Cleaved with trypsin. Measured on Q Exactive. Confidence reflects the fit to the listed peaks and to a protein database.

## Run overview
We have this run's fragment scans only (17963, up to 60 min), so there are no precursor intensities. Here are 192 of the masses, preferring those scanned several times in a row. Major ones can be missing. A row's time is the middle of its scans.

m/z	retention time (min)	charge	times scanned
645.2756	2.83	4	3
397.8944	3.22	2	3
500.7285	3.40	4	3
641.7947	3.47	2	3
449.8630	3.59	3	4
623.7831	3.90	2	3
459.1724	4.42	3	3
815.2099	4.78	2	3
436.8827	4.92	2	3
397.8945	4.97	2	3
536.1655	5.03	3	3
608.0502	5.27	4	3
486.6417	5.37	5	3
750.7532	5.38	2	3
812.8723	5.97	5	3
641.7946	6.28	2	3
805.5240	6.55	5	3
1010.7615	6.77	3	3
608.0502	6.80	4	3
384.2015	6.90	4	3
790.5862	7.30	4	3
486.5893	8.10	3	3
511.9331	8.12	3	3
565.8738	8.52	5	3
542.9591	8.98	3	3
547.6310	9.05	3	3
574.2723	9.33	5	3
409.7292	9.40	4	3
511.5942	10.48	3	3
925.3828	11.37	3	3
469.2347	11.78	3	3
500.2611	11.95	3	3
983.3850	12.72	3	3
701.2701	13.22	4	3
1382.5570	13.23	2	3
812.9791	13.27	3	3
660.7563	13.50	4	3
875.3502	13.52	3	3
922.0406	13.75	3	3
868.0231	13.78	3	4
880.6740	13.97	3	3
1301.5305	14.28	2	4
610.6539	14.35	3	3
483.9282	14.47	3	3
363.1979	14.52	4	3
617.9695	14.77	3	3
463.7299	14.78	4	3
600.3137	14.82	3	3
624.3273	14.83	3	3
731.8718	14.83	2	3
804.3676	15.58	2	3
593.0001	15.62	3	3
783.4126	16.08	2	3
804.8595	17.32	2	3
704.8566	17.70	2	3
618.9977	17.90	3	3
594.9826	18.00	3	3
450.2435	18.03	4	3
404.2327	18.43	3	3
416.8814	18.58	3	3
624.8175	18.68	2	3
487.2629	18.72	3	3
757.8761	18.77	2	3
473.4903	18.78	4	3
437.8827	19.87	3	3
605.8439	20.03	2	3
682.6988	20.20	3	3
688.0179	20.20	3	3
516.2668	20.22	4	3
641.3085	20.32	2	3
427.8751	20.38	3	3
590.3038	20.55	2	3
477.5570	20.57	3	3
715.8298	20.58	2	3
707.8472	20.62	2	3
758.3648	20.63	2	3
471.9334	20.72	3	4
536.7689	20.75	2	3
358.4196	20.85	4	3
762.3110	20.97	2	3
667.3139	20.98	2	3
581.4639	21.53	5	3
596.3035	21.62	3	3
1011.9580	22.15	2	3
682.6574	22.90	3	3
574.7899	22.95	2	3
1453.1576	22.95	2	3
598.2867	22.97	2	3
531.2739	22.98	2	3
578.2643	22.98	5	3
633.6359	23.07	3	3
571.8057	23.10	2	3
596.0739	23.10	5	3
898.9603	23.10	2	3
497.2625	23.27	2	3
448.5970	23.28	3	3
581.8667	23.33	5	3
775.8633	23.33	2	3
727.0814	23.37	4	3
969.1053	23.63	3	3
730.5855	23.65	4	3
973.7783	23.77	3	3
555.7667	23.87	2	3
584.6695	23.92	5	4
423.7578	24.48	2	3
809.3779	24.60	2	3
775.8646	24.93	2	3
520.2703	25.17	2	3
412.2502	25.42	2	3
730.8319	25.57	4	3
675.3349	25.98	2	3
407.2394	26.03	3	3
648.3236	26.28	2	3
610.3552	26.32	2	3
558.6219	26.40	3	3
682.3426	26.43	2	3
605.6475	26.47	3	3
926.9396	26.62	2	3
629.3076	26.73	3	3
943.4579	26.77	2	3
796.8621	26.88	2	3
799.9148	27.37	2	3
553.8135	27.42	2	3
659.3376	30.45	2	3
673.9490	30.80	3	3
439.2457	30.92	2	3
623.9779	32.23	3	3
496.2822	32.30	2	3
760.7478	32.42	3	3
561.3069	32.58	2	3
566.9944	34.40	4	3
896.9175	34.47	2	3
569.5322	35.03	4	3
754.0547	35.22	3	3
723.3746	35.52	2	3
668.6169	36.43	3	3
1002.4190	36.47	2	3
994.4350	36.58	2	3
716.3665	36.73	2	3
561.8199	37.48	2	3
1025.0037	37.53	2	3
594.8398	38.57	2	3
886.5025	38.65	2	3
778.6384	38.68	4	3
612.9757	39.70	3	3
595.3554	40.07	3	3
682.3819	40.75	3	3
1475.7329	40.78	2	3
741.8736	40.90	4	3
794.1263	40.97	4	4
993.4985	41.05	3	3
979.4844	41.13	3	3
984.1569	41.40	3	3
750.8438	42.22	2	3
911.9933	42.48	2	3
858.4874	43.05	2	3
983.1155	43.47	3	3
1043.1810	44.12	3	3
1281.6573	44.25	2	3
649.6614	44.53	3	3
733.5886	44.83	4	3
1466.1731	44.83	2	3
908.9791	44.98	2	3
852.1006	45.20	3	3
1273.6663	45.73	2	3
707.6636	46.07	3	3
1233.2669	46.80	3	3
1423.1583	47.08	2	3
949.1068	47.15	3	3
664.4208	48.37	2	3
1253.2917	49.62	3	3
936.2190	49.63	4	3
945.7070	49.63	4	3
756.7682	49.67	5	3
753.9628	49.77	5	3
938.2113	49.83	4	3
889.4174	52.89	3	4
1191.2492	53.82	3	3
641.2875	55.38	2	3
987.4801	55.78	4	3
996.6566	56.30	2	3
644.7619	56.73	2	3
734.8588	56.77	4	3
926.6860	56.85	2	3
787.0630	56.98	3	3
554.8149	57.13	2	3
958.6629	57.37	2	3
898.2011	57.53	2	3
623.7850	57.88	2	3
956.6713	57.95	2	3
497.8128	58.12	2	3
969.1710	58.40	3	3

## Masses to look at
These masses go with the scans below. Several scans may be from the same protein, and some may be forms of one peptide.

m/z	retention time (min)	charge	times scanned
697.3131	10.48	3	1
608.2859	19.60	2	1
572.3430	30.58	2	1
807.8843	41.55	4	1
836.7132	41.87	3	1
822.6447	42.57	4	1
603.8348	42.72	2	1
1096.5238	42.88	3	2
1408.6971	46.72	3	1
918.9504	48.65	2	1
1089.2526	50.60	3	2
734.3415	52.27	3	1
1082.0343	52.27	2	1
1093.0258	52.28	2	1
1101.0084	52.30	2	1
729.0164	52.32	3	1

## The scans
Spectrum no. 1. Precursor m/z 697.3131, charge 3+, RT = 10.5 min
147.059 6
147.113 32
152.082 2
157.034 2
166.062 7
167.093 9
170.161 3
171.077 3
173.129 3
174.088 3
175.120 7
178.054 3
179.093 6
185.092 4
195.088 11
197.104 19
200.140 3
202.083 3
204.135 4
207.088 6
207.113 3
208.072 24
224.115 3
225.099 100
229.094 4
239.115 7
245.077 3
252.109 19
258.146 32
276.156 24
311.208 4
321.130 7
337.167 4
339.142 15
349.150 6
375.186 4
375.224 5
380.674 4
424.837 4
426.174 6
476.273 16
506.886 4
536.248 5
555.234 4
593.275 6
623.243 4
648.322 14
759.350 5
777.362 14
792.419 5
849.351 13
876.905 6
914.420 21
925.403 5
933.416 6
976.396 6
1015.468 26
Peaks accounted for:
147.113: y1
276.156: y2
375.224: y3
476.273: y4
648.322: y6
777.362: y7
914.420: y8
1015.468: y9
759.350: y13²⁺
933.416: y16²⁺
225.099: b2
339.142: b3
426.174: b4
976.396: b8
258.146: y2-H2O
380.674: y7-NH3²⁺
207.088: b2-H2O
321.130: b3-H2O
555.234: b5-H2O
849.351: b15-H2O²⁺
197.104: a2
174.088: int(NS-CO)
202.083: int(NS)
224.115: int(HN-CO)
239.115: int(TH)
252.109: int(HN)
349.150: int(NSF)
Best candidate: SHNSFTC(pam)QVTHEGDTVEK
Confidence: favoured
Competing matches: none close

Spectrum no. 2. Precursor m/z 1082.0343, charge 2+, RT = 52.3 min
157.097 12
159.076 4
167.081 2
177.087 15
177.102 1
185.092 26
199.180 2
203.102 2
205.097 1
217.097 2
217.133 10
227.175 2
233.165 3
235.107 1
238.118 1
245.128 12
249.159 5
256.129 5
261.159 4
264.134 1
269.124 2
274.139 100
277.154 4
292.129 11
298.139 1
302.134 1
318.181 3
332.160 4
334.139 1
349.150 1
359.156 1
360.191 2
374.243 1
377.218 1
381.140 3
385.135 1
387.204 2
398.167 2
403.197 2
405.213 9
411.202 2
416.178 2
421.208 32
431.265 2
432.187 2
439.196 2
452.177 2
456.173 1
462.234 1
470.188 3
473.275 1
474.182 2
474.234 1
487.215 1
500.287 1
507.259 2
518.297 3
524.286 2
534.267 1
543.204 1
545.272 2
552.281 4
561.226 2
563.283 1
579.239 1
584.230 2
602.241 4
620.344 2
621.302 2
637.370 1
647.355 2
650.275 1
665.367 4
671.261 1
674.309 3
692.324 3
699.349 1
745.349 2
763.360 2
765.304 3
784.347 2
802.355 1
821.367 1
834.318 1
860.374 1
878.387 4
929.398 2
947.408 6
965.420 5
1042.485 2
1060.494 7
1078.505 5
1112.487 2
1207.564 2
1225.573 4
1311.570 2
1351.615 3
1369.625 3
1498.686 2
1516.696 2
Peaks accounted for:
177.087: y2
274.139: y3
421.208: y4
277.154: b2
405.213: b3
462.234: b4
563.283: b5
692.324: b6
763.360: b7
878.387: b8
965.420: b9
1078.505: b10
1225.573: b11
1369.625: b13
1516.696: b14
159.076: y2-H2O
256.129: y3-H2O
403.197: y4-H2O
387.204: b3-H2O
545.272: b5-H2O
674.309: b6-H2O
745.349: b7-H2O
860.374: b8-H2O
947.408: b9-H2O
1060.494: b10-H2O
1207.564: b11-H2O
1351.615: b13-H2O
1498.686: b14-H2O
249.159: a2
377.218: a3
157.097: int(PS-CO)
167.081: int(PS-H2O)
177.102: int(GF-CO)
185.092: int(PS)
199.180: int(LI-CO)
205.097: int(GF)
217.097: int(FS-H2O)
217.133: int(FP-CO)
227.175: int(LI)
233.165: int(IF-CO)
235.107: int(FS)
245.128: int(FP)
261.159: int(IF)
264.134: int(YQ-CO)
292.129: int(YQ)
302.134: int(TEA)
318.181: int(GFL)
332.160: int(FPS)
349.150: int(YQG)
359.156: int(GTEA)
374.243: int(FLI)
416.178: int(QGTE)
431.265: int(GFLI)
439.196: int(FSGF)
Best candidate: IYQGTEADSIFSGFLIFPSA
Confidence: secure
Competing matches: none close

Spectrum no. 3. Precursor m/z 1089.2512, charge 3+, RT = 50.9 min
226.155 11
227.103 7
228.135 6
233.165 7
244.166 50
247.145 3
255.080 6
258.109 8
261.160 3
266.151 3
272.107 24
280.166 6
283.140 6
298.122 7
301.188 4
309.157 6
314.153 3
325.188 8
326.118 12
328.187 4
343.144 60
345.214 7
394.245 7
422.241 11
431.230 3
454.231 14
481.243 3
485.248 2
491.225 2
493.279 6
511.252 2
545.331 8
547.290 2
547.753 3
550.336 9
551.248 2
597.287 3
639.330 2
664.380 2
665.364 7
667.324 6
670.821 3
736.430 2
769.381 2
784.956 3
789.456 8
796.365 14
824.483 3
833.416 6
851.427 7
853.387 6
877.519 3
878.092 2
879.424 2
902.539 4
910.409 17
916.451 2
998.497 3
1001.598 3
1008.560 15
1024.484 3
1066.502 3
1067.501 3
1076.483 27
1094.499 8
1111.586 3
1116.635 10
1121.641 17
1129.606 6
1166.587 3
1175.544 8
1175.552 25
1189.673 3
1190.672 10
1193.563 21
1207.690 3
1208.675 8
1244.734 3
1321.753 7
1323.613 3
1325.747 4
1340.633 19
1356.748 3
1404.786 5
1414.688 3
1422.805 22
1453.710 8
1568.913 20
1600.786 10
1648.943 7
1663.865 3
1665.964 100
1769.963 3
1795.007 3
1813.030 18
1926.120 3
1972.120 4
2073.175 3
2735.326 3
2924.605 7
Peaks accounted for:
244.166: y2
345.214: y3
545.331: y5
789.456: y7
902.539: y8
1001.598: y9
1116.635: y10
1244.734: y11
736.430: y13²⁺
1568.913: y14
784.956: y14²⁺
1665.964: y15
1813.030: y16
1926.120: y17
2073.175: y18
1356.748: y25²⁺
272.107: b2
343.144: b3
667.324: b6
796.365: b7
853.387: b8
910.409: b9
1094.499: b11
1193.563: b12
1340.633: b13
1453.710: b14
1600.786: b15
226.155: y2-H2O
328.187: y3-NH3
1648.943: y15-NH3
824.483: y15-H2O²⁺
1795.007: y16-H2O
1121.641: y20-NH3²⁺
1404.786: y26-H2O²⁺
1076.483: b11-H2O
1175.552: b12-H2O
1323.613: b13-NH3
639.330: a6
1066.502: a11
228.135: int(NL)
233.165: int(FI-CO)
247.145: int(VF)
261.160: int(FI)
266.151: int(PAP)
283.140: int(APN)
309.157: int(PPN)
325.188: int(PNL)
422.241: int(PPNI)
431.230: int(PSVF)
454.231: int(PNLE)
493.279: int(PAPNL)
511.252: int(PNLEG)
550.336: int(PPNIK)
665.364: int(PPNIKD)
1067.501: a11 M+1
Best candidate: C(pam)PAPNLEGGPSVFIFPPNIKDVLMISLTPK
Confidence: uncertain
Competing matches: PC(pam)APNLEGGPSVFIFPPNIKDVLMISLTPK, outside chance
The peaks leave doubt about the order of one residue pair.

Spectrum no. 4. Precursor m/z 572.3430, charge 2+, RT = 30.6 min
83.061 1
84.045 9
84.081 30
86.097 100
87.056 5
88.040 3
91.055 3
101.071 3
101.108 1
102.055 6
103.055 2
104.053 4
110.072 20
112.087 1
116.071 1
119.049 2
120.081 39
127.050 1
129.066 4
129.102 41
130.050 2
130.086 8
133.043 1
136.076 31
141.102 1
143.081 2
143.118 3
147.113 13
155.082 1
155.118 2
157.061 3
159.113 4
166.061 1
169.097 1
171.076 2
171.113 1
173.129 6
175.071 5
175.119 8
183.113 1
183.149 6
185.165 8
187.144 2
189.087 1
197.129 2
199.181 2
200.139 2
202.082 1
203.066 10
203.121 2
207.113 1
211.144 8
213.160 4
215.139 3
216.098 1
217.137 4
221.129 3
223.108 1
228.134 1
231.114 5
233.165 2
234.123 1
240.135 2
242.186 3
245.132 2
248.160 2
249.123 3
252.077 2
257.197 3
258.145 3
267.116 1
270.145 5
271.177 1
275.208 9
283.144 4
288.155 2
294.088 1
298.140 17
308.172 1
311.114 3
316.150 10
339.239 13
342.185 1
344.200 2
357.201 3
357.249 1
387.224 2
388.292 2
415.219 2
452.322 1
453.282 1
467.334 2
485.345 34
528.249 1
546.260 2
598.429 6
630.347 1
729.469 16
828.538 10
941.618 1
Peaks accounted for:
147.113: y1
388.292: y3
485.345: y4
598.429: y5
129.102: y1-H2O
130.086: y1-NH3
242.186: y2-H2O
467.334: y4-H2O
101.108: a1
339.239: int(LPK)
452.322: int(LPKL)
453.282: int(NLPK)
84.081: immonium K-NH3
86.097: immonium L/I
87.056: immonium N
88.040: immonium D
Best candidate: KSDTNLPKLK
Confidence: uncertain
Competing matches: none close

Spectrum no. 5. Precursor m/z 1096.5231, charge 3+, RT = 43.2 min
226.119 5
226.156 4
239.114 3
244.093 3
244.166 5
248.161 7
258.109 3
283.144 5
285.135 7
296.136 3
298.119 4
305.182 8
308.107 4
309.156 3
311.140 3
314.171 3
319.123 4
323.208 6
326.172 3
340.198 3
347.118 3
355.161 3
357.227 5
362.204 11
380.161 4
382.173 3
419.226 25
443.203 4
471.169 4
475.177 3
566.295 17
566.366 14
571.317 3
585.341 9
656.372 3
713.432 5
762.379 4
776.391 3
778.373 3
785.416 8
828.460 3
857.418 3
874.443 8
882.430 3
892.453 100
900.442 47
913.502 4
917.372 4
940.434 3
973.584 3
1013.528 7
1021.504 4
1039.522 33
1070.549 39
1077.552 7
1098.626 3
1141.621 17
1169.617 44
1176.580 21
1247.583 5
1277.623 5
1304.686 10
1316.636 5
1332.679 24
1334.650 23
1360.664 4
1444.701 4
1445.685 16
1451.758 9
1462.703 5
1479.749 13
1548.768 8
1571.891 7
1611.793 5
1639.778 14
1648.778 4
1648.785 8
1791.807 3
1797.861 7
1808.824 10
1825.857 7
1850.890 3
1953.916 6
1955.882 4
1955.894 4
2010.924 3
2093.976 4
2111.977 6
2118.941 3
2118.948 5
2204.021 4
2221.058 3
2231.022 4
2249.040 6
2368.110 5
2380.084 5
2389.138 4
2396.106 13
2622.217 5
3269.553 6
Peaks accounted for:
248.161: y2
305.182: y3
362.204: y4
419.226: y5
566.295: y6
357.227: b3
585.341: b5
656.372: b6
785.416: b7
900.442: b8
1013.528: b9
1070.549: b10
1169.617: b11
1332.679: b12
340.198: b3-NH3
882.430: b8-H2O
1141.621: a11
1304.686: a12
471.169: int(YC(cam)F)
Best candidate: ISRVEAEDLGVYYC(cam)FQGSHFPYTFGGGTK via the M+2 peak
Confidence: probable
Competing matches: none close

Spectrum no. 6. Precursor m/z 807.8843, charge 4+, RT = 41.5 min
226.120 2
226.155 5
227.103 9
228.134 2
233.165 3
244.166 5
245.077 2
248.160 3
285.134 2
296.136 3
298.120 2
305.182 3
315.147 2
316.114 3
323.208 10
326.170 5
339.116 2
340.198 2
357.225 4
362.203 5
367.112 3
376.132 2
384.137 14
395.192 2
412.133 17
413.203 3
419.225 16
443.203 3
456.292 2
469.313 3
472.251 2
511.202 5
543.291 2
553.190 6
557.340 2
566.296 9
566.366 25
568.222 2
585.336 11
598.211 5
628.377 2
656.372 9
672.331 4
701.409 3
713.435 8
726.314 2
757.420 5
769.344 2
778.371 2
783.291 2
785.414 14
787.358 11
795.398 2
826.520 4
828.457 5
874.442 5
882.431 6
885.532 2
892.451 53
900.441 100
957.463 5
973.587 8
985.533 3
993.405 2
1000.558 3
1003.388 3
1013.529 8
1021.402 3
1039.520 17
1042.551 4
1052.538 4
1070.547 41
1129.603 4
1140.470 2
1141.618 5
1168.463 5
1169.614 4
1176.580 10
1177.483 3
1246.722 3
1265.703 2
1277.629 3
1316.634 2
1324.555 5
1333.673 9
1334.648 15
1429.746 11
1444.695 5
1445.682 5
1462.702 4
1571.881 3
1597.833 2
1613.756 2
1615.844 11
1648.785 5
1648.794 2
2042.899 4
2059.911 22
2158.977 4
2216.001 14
Peaks accounted for:
248.160: y2
305.182: y3
362.203: y4
419.225: y5
566.296: y6
2059.911: y18
2158.977: y19
2216.001: y20
357.225: b3
456.292: b4
585.336: b5
656.372: b6
785.414: b7
900.441: b8
1013.529: b9
1070.547: b10
1169.614: b11
340.198: b3-NH3
882.431: b8-H2O
1052.538: b10-H2O
557.340: a5
628.377: a6
757.420: a7
985.533: a9
1042.551: a10
1141.618: a11
316.114: int(AED)
472.251: int(SRVE)
Best candidate: ISRVEAEDLGVYYCFQGSHFPYTFGGGTK
Confidence: secure
Competing matches: none close

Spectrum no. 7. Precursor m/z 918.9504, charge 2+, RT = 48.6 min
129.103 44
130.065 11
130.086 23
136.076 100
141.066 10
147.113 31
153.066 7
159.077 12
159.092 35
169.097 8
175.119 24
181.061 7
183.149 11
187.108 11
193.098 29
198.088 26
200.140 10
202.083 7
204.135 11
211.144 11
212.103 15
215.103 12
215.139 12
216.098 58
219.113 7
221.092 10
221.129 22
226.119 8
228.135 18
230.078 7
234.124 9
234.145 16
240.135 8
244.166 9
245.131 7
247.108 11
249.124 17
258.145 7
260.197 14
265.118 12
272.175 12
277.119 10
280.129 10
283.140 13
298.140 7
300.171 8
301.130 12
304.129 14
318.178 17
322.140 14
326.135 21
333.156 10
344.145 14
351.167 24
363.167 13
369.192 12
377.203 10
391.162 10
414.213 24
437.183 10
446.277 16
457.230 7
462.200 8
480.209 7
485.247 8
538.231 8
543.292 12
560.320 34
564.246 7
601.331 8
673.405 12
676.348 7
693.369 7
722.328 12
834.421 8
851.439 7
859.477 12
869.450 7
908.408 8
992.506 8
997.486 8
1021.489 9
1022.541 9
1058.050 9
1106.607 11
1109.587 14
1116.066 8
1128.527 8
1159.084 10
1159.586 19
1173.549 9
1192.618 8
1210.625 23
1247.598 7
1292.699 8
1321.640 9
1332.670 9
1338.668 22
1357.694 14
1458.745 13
Peaks accounted for:
147.113: y1
260.197: y2
446.277: y3
560.320: y4
673.405: y5
859.477: y6
1022.541: y7
1109.587: y8
1210.625: y9
1357.694: y10
1458.745: y11
159.077: b2
216.098: b3
480.209: b5
129.103: y1-H2O
130.086: y1-NH3
543.292: y4-NH3
1192.618: y9-H2O
141.066: b2-H2O
198.088: b3-H2O
462.200: b5-H2O
304.129: int(GYT-H2O)
322.140: int(GYT)
414.213: int(WIN)
437.183: int(SYW)
538.231: int(TSYW)
136.076: immonium Y
159.092: immonium W
Best candidate: ASGYTFTSYWINWIK
Confidence: secure
Competing matches: none close

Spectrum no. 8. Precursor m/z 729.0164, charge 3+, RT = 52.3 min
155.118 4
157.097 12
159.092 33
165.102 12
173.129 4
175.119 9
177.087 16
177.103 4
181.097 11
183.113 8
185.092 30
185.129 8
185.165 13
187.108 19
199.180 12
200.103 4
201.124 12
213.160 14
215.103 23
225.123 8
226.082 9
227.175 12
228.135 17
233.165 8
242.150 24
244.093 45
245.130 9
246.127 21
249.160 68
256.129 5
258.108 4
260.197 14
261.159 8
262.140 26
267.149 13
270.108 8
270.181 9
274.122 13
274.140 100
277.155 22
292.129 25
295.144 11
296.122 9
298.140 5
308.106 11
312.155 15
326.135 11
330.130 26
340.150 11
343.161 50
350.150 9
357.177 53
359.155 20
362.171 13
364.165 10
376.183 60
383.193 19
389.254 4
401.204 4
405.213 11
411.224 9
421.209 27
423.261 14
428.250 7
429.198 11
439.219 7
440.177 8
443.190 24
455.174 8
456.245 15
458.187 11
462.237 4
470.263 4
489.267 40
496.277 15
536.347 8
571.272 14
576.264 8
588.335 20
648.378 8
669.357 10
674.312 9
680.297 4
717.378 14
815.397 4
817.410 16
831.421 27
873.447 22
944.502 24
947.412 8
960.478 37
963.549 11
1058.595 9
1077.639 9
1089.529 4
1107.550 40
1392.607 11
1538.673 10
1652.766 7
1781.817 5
Peaks accounted for: none
Best candidate: unassigned

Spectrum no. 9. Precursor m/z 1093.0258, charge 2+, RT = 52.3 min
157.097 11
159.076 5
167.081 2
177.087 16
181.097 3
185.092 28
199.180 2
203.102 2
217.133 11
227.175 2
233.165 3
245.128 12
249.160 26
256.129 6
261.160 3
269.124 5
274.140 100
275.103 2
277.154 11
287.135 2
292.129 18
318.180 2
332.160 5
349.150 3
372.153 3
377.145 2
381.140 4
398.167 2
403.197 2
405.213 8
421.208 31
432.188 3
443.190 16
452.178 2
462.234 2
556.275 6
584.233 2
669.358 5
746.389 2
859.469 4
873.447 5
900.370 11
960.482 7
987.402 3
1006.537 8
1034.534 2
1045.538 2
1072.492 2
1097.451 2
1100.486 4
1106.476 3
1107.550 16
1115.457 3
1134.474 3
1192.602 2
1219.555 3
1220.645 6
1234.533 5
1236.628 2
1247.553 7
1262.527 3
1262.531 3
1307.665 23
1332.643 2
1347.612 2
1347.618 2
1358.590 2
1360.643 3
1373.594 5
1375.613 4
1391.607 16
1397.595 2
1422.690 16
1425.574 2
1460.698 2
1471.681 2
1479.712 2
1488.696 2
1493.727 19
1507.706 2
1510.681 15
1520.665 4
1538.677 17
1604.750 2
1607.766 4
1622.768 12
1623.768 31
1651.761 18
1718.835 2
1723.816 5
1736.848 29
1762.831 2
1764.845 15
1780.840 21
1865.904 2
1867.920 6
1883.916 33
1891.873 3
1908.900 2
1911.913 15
Against scan 2, the neutral mass is about 21.98 Da heavier. Recurring here: scan 2's b2, b3, b4, y2, y3 and y4. Shifted by that mass: that scan's b8 to 900.370, b9 to 987.402, b10 to 1100.486, b11 to 1247.553, b13 to 1391.607.
Peaks accounted for:
177.087: y2
274.140: y3
421.208: y4
1422.690: y13
1493.727: y14
1622.768: y15
1723.816: y16
1780.840: y17
1908.900: y18
277.154: b2
405.213: b3
462.234: b4
900.370: b8
987.402: b9
1100.486: b10
1247.553: b11
1391.607: b13
1538.677: b14
1651.761: b15
1764.845: b16
1911.913: b17
159.076: y2-H2O
256.129: y3-H2O
403.197: y4-H2O
1604.750: y15-H2O
1762.831: y17-H2O
1891.873: y18-NH3
1373.594: b13-H2O
1520.665: b14-H2O
249.160: a2
1072.492: a10
1219.555: a11
1510.681: a14
1623.768: a15
1736.848: a16
1883.916: a17
157.097: int(PS-CO)
167.081: int(PS-H2O)
185.092: int(PS)
199.180: int(LI-CO)
217.133: int(FP-CO)
227.175: int(LI)
233.165: int(IF-CO)
245.128: int(FP)
261.160: int(IF)
269.124: int(QGT-H2O)
287.135: int(QGT)
292.129: int(YQ)
318.180: int(GFL)
332.160: int(FPS)
349.150: int(YQG)
Best candidate: IYQGTEADSIFSGFLIFPSA plus a sodium ion in place of a proton (+21.982 Da), site not determined
Confidence: probable
Competing matches: none close

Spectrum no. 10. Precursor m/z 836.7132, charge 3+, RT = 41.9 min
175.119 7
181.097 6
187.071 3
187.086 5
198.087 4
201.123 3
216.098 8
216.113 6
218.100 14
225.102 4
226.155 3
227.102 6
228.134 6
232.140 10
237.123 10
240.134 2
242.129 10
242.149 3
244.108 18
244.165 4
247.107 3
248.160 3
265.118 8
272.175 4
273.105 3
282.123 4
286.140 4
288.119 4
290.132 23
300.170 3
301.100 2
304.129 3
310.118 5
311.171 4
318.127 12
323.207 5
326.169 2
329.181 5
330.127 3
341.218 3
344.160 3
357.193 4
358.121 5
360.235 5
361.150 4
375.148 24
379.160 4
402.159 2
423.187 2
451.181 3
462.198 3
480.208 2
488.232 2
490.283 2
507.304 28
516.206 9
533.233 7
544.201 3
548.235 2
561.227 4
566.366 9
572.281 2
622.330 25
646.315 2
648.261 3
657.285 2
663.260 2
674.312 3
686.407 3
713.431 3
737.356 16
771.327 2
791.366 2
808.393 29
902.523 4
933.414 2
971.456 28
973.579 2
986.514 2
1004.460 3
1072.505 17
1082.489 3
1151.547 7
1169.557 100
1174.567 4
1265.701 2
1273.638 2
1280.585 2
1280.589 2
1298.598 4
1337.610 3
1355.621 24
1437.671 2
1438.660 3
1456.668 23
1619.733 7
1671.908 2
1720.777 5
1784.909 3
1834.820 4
Peaks accounted for:
175.119: y1
232.140: y2
360.235: y3
507.304: y4
622.330: y5
737.356: y6
808.393: y7
971.456: y8
1072.505: y9
1169.557: y10
1298.598: y11
1355.621: y12
1456.668: y13
1619.733: y14
1720.777: y15
1834.820: y16
318.127: b2
375.148: b3
561.227: b4
674.312: b5
791.366: y7-NH3
1151.547: y10-H2O
1280.589: y11-H2O
1337.610: y12-H2O
1438.660: y13-H2O
771.327: b6-NH3
290.132: a2
533.233: a4
646.315: a5
187.071: int(GE)
198.087: int(NT-H2O)
216.098: int(NT)
216.113: int(GW-CO)
227.102: int(EP)
228.134: int(IN)
237.123: int(TY-CO)
244.108: int(GW)
247.107: int(TY-H2O)
265.118: int(TY)
272.175: int(WI-CO)
288.119: int(TGE)
300.170: int(WI)
311.171: int(INT-H2O)
329.181: int(INT)
357.193: int(GWI)
361.150: int(NTY-H2O)
379.160: int(NTY)
423.187: int(TYTG)
451.181: int(YTGE)
480.208: int(NTYT)
488.232: int(MGWI)
548.235: int(PTYAD)
663.260: int(PTYADD)
Best candidate: WMGWINTYTGEPTYADDFKGR
Confidence: secure
Competing matches: none close

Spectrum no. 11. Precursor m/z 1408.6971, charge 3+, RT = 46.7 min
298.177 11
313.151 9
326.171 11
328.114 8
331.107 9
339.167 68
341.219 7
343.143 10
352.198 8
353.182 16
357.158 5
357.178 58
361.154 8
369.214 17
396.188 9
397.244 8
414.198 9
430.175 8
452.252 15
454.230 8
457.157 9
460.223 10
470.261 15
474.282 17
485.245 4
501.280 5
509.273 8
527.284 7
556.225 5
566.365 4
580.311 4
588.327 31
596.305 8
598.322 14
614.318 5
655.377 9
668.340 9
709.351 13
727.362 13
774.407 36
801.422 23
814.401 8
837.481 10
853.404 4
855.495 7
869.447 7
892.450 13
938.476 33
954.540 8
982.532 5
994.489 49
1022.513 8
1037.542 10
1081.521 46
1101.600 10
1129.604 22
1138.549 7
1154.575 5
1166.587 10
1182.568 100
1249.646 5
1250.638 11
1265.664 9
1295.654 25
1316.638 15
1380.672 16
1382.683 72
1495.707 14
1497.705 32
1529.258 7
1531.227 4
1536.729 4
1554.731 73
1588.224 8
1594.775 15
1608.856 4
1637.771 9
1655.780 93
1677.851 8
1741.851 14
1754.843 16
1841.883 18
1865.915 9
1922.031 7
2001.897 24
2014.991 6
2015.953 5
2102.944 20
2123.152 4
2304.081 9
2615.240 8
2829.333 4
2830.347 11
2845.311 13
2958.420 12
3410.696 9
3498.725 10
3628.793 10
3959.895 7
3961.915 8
Peaks accounted for:
474.282: y3
588.327: y4
774.407: y5
994.489: y7
1081.521: y8
1182.568: y9
1295.654: y10
1382.683: y11
1497.705: y12
1554.731: y13
1655.780: y14
1754.843: y15
1841.883: y16
2001.897: y17
2102.944: y18
2829.333: y25
3410.696: y31
357.178: b3
470.261: b4
598.322: b5
727.362: b6
814.401: b7
1922.031: b18
1536.729: y13-H2O
1637.771: y14-H2O
339.167: b3-H2O
452.252: b4-H2O
580.311: b5-H2O
709.351: b6-H2O
853.404: b8-H2O
1249.646: b12-H2O
1250.638: b12-NH3
298.177: int(PSL)
313.151: int(PSQ)
341.219: int(VQL)
397.244: int(PSLV)
414.198: int(PSQT)
527.284: int(PSQTL)
614.318: int(PSQTLS)
2830.347: y25 M+1
Best candidate: EVQLQESGPSLVKPSQTLSLTC(cam)SVTGDSITSGYWNWIR
Confidence: secure
Competing matches: none close

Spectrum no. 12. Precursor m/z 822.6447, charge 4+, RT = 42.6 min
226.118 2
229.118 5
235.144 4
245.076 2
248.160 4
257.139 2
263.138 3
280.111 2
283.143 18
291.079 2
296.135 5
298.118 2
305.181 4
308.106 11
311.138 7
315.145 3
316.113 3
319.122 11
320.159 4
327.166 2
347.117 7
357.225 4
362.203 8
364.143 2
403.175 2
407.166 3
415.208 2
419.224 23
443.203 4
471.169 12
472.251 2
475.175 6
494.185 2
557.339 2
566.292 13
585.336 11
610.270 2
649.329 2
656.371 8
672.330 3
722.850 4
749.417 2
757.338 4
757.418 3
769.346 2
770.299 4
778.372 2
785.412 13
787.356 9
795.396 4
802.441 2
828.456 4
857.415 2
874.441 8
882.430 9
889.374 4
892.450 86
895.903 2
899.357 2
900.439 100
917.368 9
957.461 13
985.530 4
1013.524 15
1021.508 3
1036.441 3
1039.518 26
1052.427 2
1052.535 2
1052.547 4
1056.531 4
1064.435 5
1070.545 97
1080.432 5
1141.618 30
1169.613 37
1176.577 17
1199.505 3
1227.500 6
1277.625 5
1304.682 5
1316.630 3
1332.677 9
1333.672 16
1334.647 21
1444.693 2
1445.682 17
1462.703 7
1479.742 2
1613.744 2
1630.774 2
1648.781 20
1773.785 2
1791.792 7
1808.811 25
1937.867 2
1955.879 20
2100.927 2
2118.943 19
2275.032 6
Peaks accounted for:
248.160: y2
305.181: y3
362.203: y4
419.224: y5
566.292: y6
1630.774: y15
895.903: y16²⁺
357.225: b3
585.336: b5
656.371: b6
785.412: b7
900.439: b8
1013.524: b9
1070.545: b10
1169.613: b11
1332.677: b12
649.329: y7-H2O
1613.744: y15-NH3
882.430: b8-H2O
1052.535: b10-H2O
557.339: a5
757.418: a7
985.530: a9
1141.618: a11
1304.682: a12
316.113: int(AED)
320.159: int(GVY)
471.169: int(YC(cam)F)
472.251: int(SRVE)
1333.672: b12 M+1
Best candidate: ISRVEAEDLGVYYC(cam)FQGSHFPYTFGGGTK via the M+2 peak
Confidence: probable
Competing matches: none close

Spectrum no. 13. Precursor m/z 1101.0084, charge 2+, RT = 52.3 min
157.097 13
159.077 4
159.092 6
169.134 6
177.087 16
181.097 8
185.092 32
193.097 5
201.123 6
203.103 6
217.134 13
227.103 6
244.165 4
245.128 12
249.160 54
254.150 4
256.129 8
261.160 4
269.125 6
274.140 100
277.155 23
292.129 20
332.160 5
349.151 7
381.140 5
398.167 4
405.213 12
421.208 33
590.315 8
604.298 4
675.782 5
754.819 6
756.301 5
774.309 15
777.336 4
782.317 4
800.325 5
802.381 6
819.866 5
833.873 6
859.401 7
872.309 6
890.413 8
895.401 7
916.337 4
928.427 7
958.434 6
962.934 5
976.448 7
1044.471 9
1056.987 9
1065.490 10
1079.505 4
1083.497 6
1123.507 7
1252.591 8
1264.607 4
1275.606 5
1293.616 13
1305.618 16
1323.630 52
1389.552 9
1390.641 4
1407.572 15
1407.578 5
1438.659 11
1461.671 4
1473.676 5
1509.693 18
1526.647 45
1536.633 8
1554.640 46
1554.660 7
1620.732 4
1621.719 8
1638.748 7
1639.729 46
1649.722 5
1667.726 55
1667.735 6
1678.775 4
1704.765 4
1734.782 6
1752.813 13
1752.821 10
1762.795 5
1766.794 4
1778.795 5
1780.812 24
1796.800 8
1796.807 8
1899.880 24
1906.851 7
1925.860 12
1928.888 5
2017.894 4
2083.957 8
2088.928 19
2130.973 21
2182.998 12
Peaks accounted for: none
Best candidate: no peptide assigned

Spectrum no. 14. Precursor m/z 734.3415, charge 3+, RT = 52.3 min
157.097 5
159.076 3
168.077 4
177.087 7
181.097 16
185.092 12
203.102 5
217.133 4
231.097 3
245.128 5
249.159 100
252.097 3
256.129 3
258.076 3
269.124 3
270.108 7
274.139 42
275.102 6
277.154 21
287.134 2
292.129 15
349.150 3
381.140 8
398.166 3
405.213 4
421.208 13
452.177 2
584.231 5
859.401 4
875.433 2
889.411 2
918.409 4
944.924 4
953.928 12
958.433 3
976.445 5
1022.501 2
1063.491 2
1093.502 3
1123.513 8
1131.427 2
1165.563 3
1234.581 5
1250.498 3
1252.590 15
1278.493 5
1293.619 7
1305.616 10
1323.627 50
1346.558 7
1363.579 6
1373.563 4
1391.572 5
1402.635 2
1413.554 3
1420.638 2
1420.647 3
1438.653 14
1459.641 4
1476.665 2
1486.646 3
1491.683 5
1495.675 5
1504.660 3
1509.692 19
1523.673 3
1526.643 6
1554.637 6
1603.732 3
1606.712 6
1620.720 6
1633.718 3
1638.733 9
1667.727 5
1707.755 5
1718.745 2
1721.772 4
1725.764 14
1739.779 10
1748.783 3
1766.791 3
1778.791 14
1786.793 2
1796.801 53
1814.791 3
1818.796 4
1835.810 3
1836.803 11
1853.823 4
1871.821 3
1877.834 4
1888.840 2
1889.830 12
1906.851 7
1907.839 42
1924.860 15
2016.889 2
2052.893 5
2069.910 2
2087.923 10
Peaks accounted for: none
Best candidate: none found

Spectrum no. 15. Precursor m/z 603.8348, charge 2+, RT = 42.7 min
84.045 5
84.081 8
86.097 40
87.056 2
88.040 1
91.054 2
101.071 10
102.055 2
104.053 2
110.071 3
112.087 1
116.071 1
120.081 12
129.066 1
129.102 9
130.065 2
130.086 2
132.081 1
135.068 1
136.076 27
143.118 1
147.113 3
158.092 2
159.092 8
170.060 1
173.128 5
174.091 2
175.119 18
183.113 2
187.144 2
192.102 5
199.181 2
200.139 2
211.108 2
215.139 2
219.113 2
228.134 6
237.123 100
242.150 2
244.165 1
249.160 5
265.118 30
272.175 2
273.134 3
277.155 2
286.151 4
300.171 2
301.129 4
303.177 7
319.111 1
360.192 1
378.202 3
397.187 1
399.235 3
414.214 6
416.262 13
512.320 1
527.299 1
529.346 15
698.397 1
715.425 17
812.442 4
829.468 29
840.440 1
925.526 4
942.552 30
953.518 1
Peaks accounted for:
175.119: y1
303.177: y2
416.262: y3
529.346: y4
715.425: y5
829.468: y6
942.552: y7
265.118: b2
378.202: b3
158.092: y1-NH3
286.151: y2-NH3
399.235: y3-NH3
512.320: y4-NH3
698.397: y5-NH3
812.442: y6-NH3
925.526: y7-NH3
360.192: b3-H2O
237.123: a2
200.139: int(LN-CO)
228.134: int(LN)
242.150: int(LQ)
249.160: int(YL-CO)
272.175: int(WL-CO)
273.134: int(NW-CO)
277.155: int(YL)
300.171: int(WL)
301.129: int(NW)
414.214: int(LNW)
527.299: int(LNWL)
84.045: immonium Q-NH3
86.097: immonium L/I
87.056: immonium N
101.071: immonium Q
112.087: immonium R-NH3
136.076: immonium Y
159.092: immonium W
Best candidate: TYLNWLLQR
Confidence: probable
Competing matches: none close

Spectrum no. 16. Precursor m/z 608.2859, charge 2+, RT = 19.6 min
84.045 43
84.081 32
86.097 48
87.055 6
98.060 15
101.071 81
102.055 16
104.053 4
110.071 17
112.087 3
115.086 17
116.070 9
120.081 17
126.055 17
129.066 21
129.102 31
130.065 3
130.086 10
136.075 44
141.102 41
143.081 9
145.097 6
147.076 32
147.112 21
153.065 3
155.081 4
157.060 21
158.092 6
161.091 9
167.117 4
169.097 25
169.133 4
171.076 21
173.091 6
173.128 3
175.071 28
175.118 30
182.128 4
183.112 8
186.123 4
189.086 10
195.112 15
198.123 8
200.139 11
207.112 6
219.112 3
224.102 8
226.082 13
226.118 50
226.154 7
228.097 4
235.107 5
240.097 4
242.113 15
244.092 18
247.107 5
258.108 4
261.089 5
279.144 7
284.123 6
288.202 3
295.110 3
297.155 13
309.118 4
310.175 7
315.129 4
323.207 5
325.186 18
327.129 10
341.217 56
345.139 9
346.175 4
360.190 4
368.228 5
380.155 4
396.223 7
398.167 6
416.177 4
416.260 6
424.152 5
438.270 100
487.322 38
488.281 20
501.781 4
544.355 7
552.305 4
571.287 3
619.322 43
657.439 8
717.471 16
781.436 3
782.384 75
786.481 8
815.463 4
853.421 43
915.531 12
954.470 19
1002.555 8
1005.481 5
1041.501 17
Peaks accounted for:
175.118: y1
488.281: y4
619.322: y5
782.384: y6
853.421: y7
954.470: y8
1041.501: y9
175.071: b2
158.092: y1-NH3
157.060: b2-H2O
244.092: b3-H2O
345.139: b4-H2O
416.177: b5-H2O
147.076: a2
424.152: int(YME)
84.045: immonium E-H2O
86.097: immonium L/I
102.055: immonium E
104.053: immonium M
112.087: immonium R-NH3
136.075: immonium Y
Best candidate: SSSTAYMELAR
Confidence: secure
Competing matches: none close

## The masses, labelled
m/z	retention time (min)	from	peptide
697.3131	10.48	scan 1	SHNSFTC(pam)QVTHEGDTVEK (uncertain)
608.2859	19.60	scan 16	SSSTAYMELAR
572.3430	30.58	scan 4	KSDTNLPKLK (only a guess)
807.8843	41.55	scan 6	ISRVEAEDLGVYYCFQGSHFPYTFGGGTK
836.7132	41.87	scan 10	WMGWINTYTGEPTYADDFKGR
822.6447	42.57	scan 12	ISRVEAEDLGVYYC(cam)FQGSHFPYTFGGGTK via the M+2 peak
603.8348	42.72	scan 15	TYLNWLLQR
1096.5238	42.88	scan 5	ISRVEAEDLGVYYC(cam)FQGSHFPYTFGGGTK via the M+2 peak
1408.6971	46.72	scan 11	EVQLQESGPSLVKPSQTLSLTC(cam)SVTGDSITSGYWNWIR
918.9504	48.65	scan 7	ASGYTFTSYWINWIK
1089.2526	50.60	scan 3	C(pam)PAPNLEGGPSVFIFPPNIKDVLMISLTPK (uncertain)
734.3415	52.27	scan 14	unknown
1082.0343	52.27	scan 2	IYQGTEADSIFSGFLIFPSA
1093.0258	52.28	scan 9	IYQGTEADSIFSGFLIFPSA, carrying a sodium ion in place of a proton (+21.982 Da) at an undetermined site
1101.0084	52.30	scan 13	unknown
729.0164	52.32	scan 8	unknown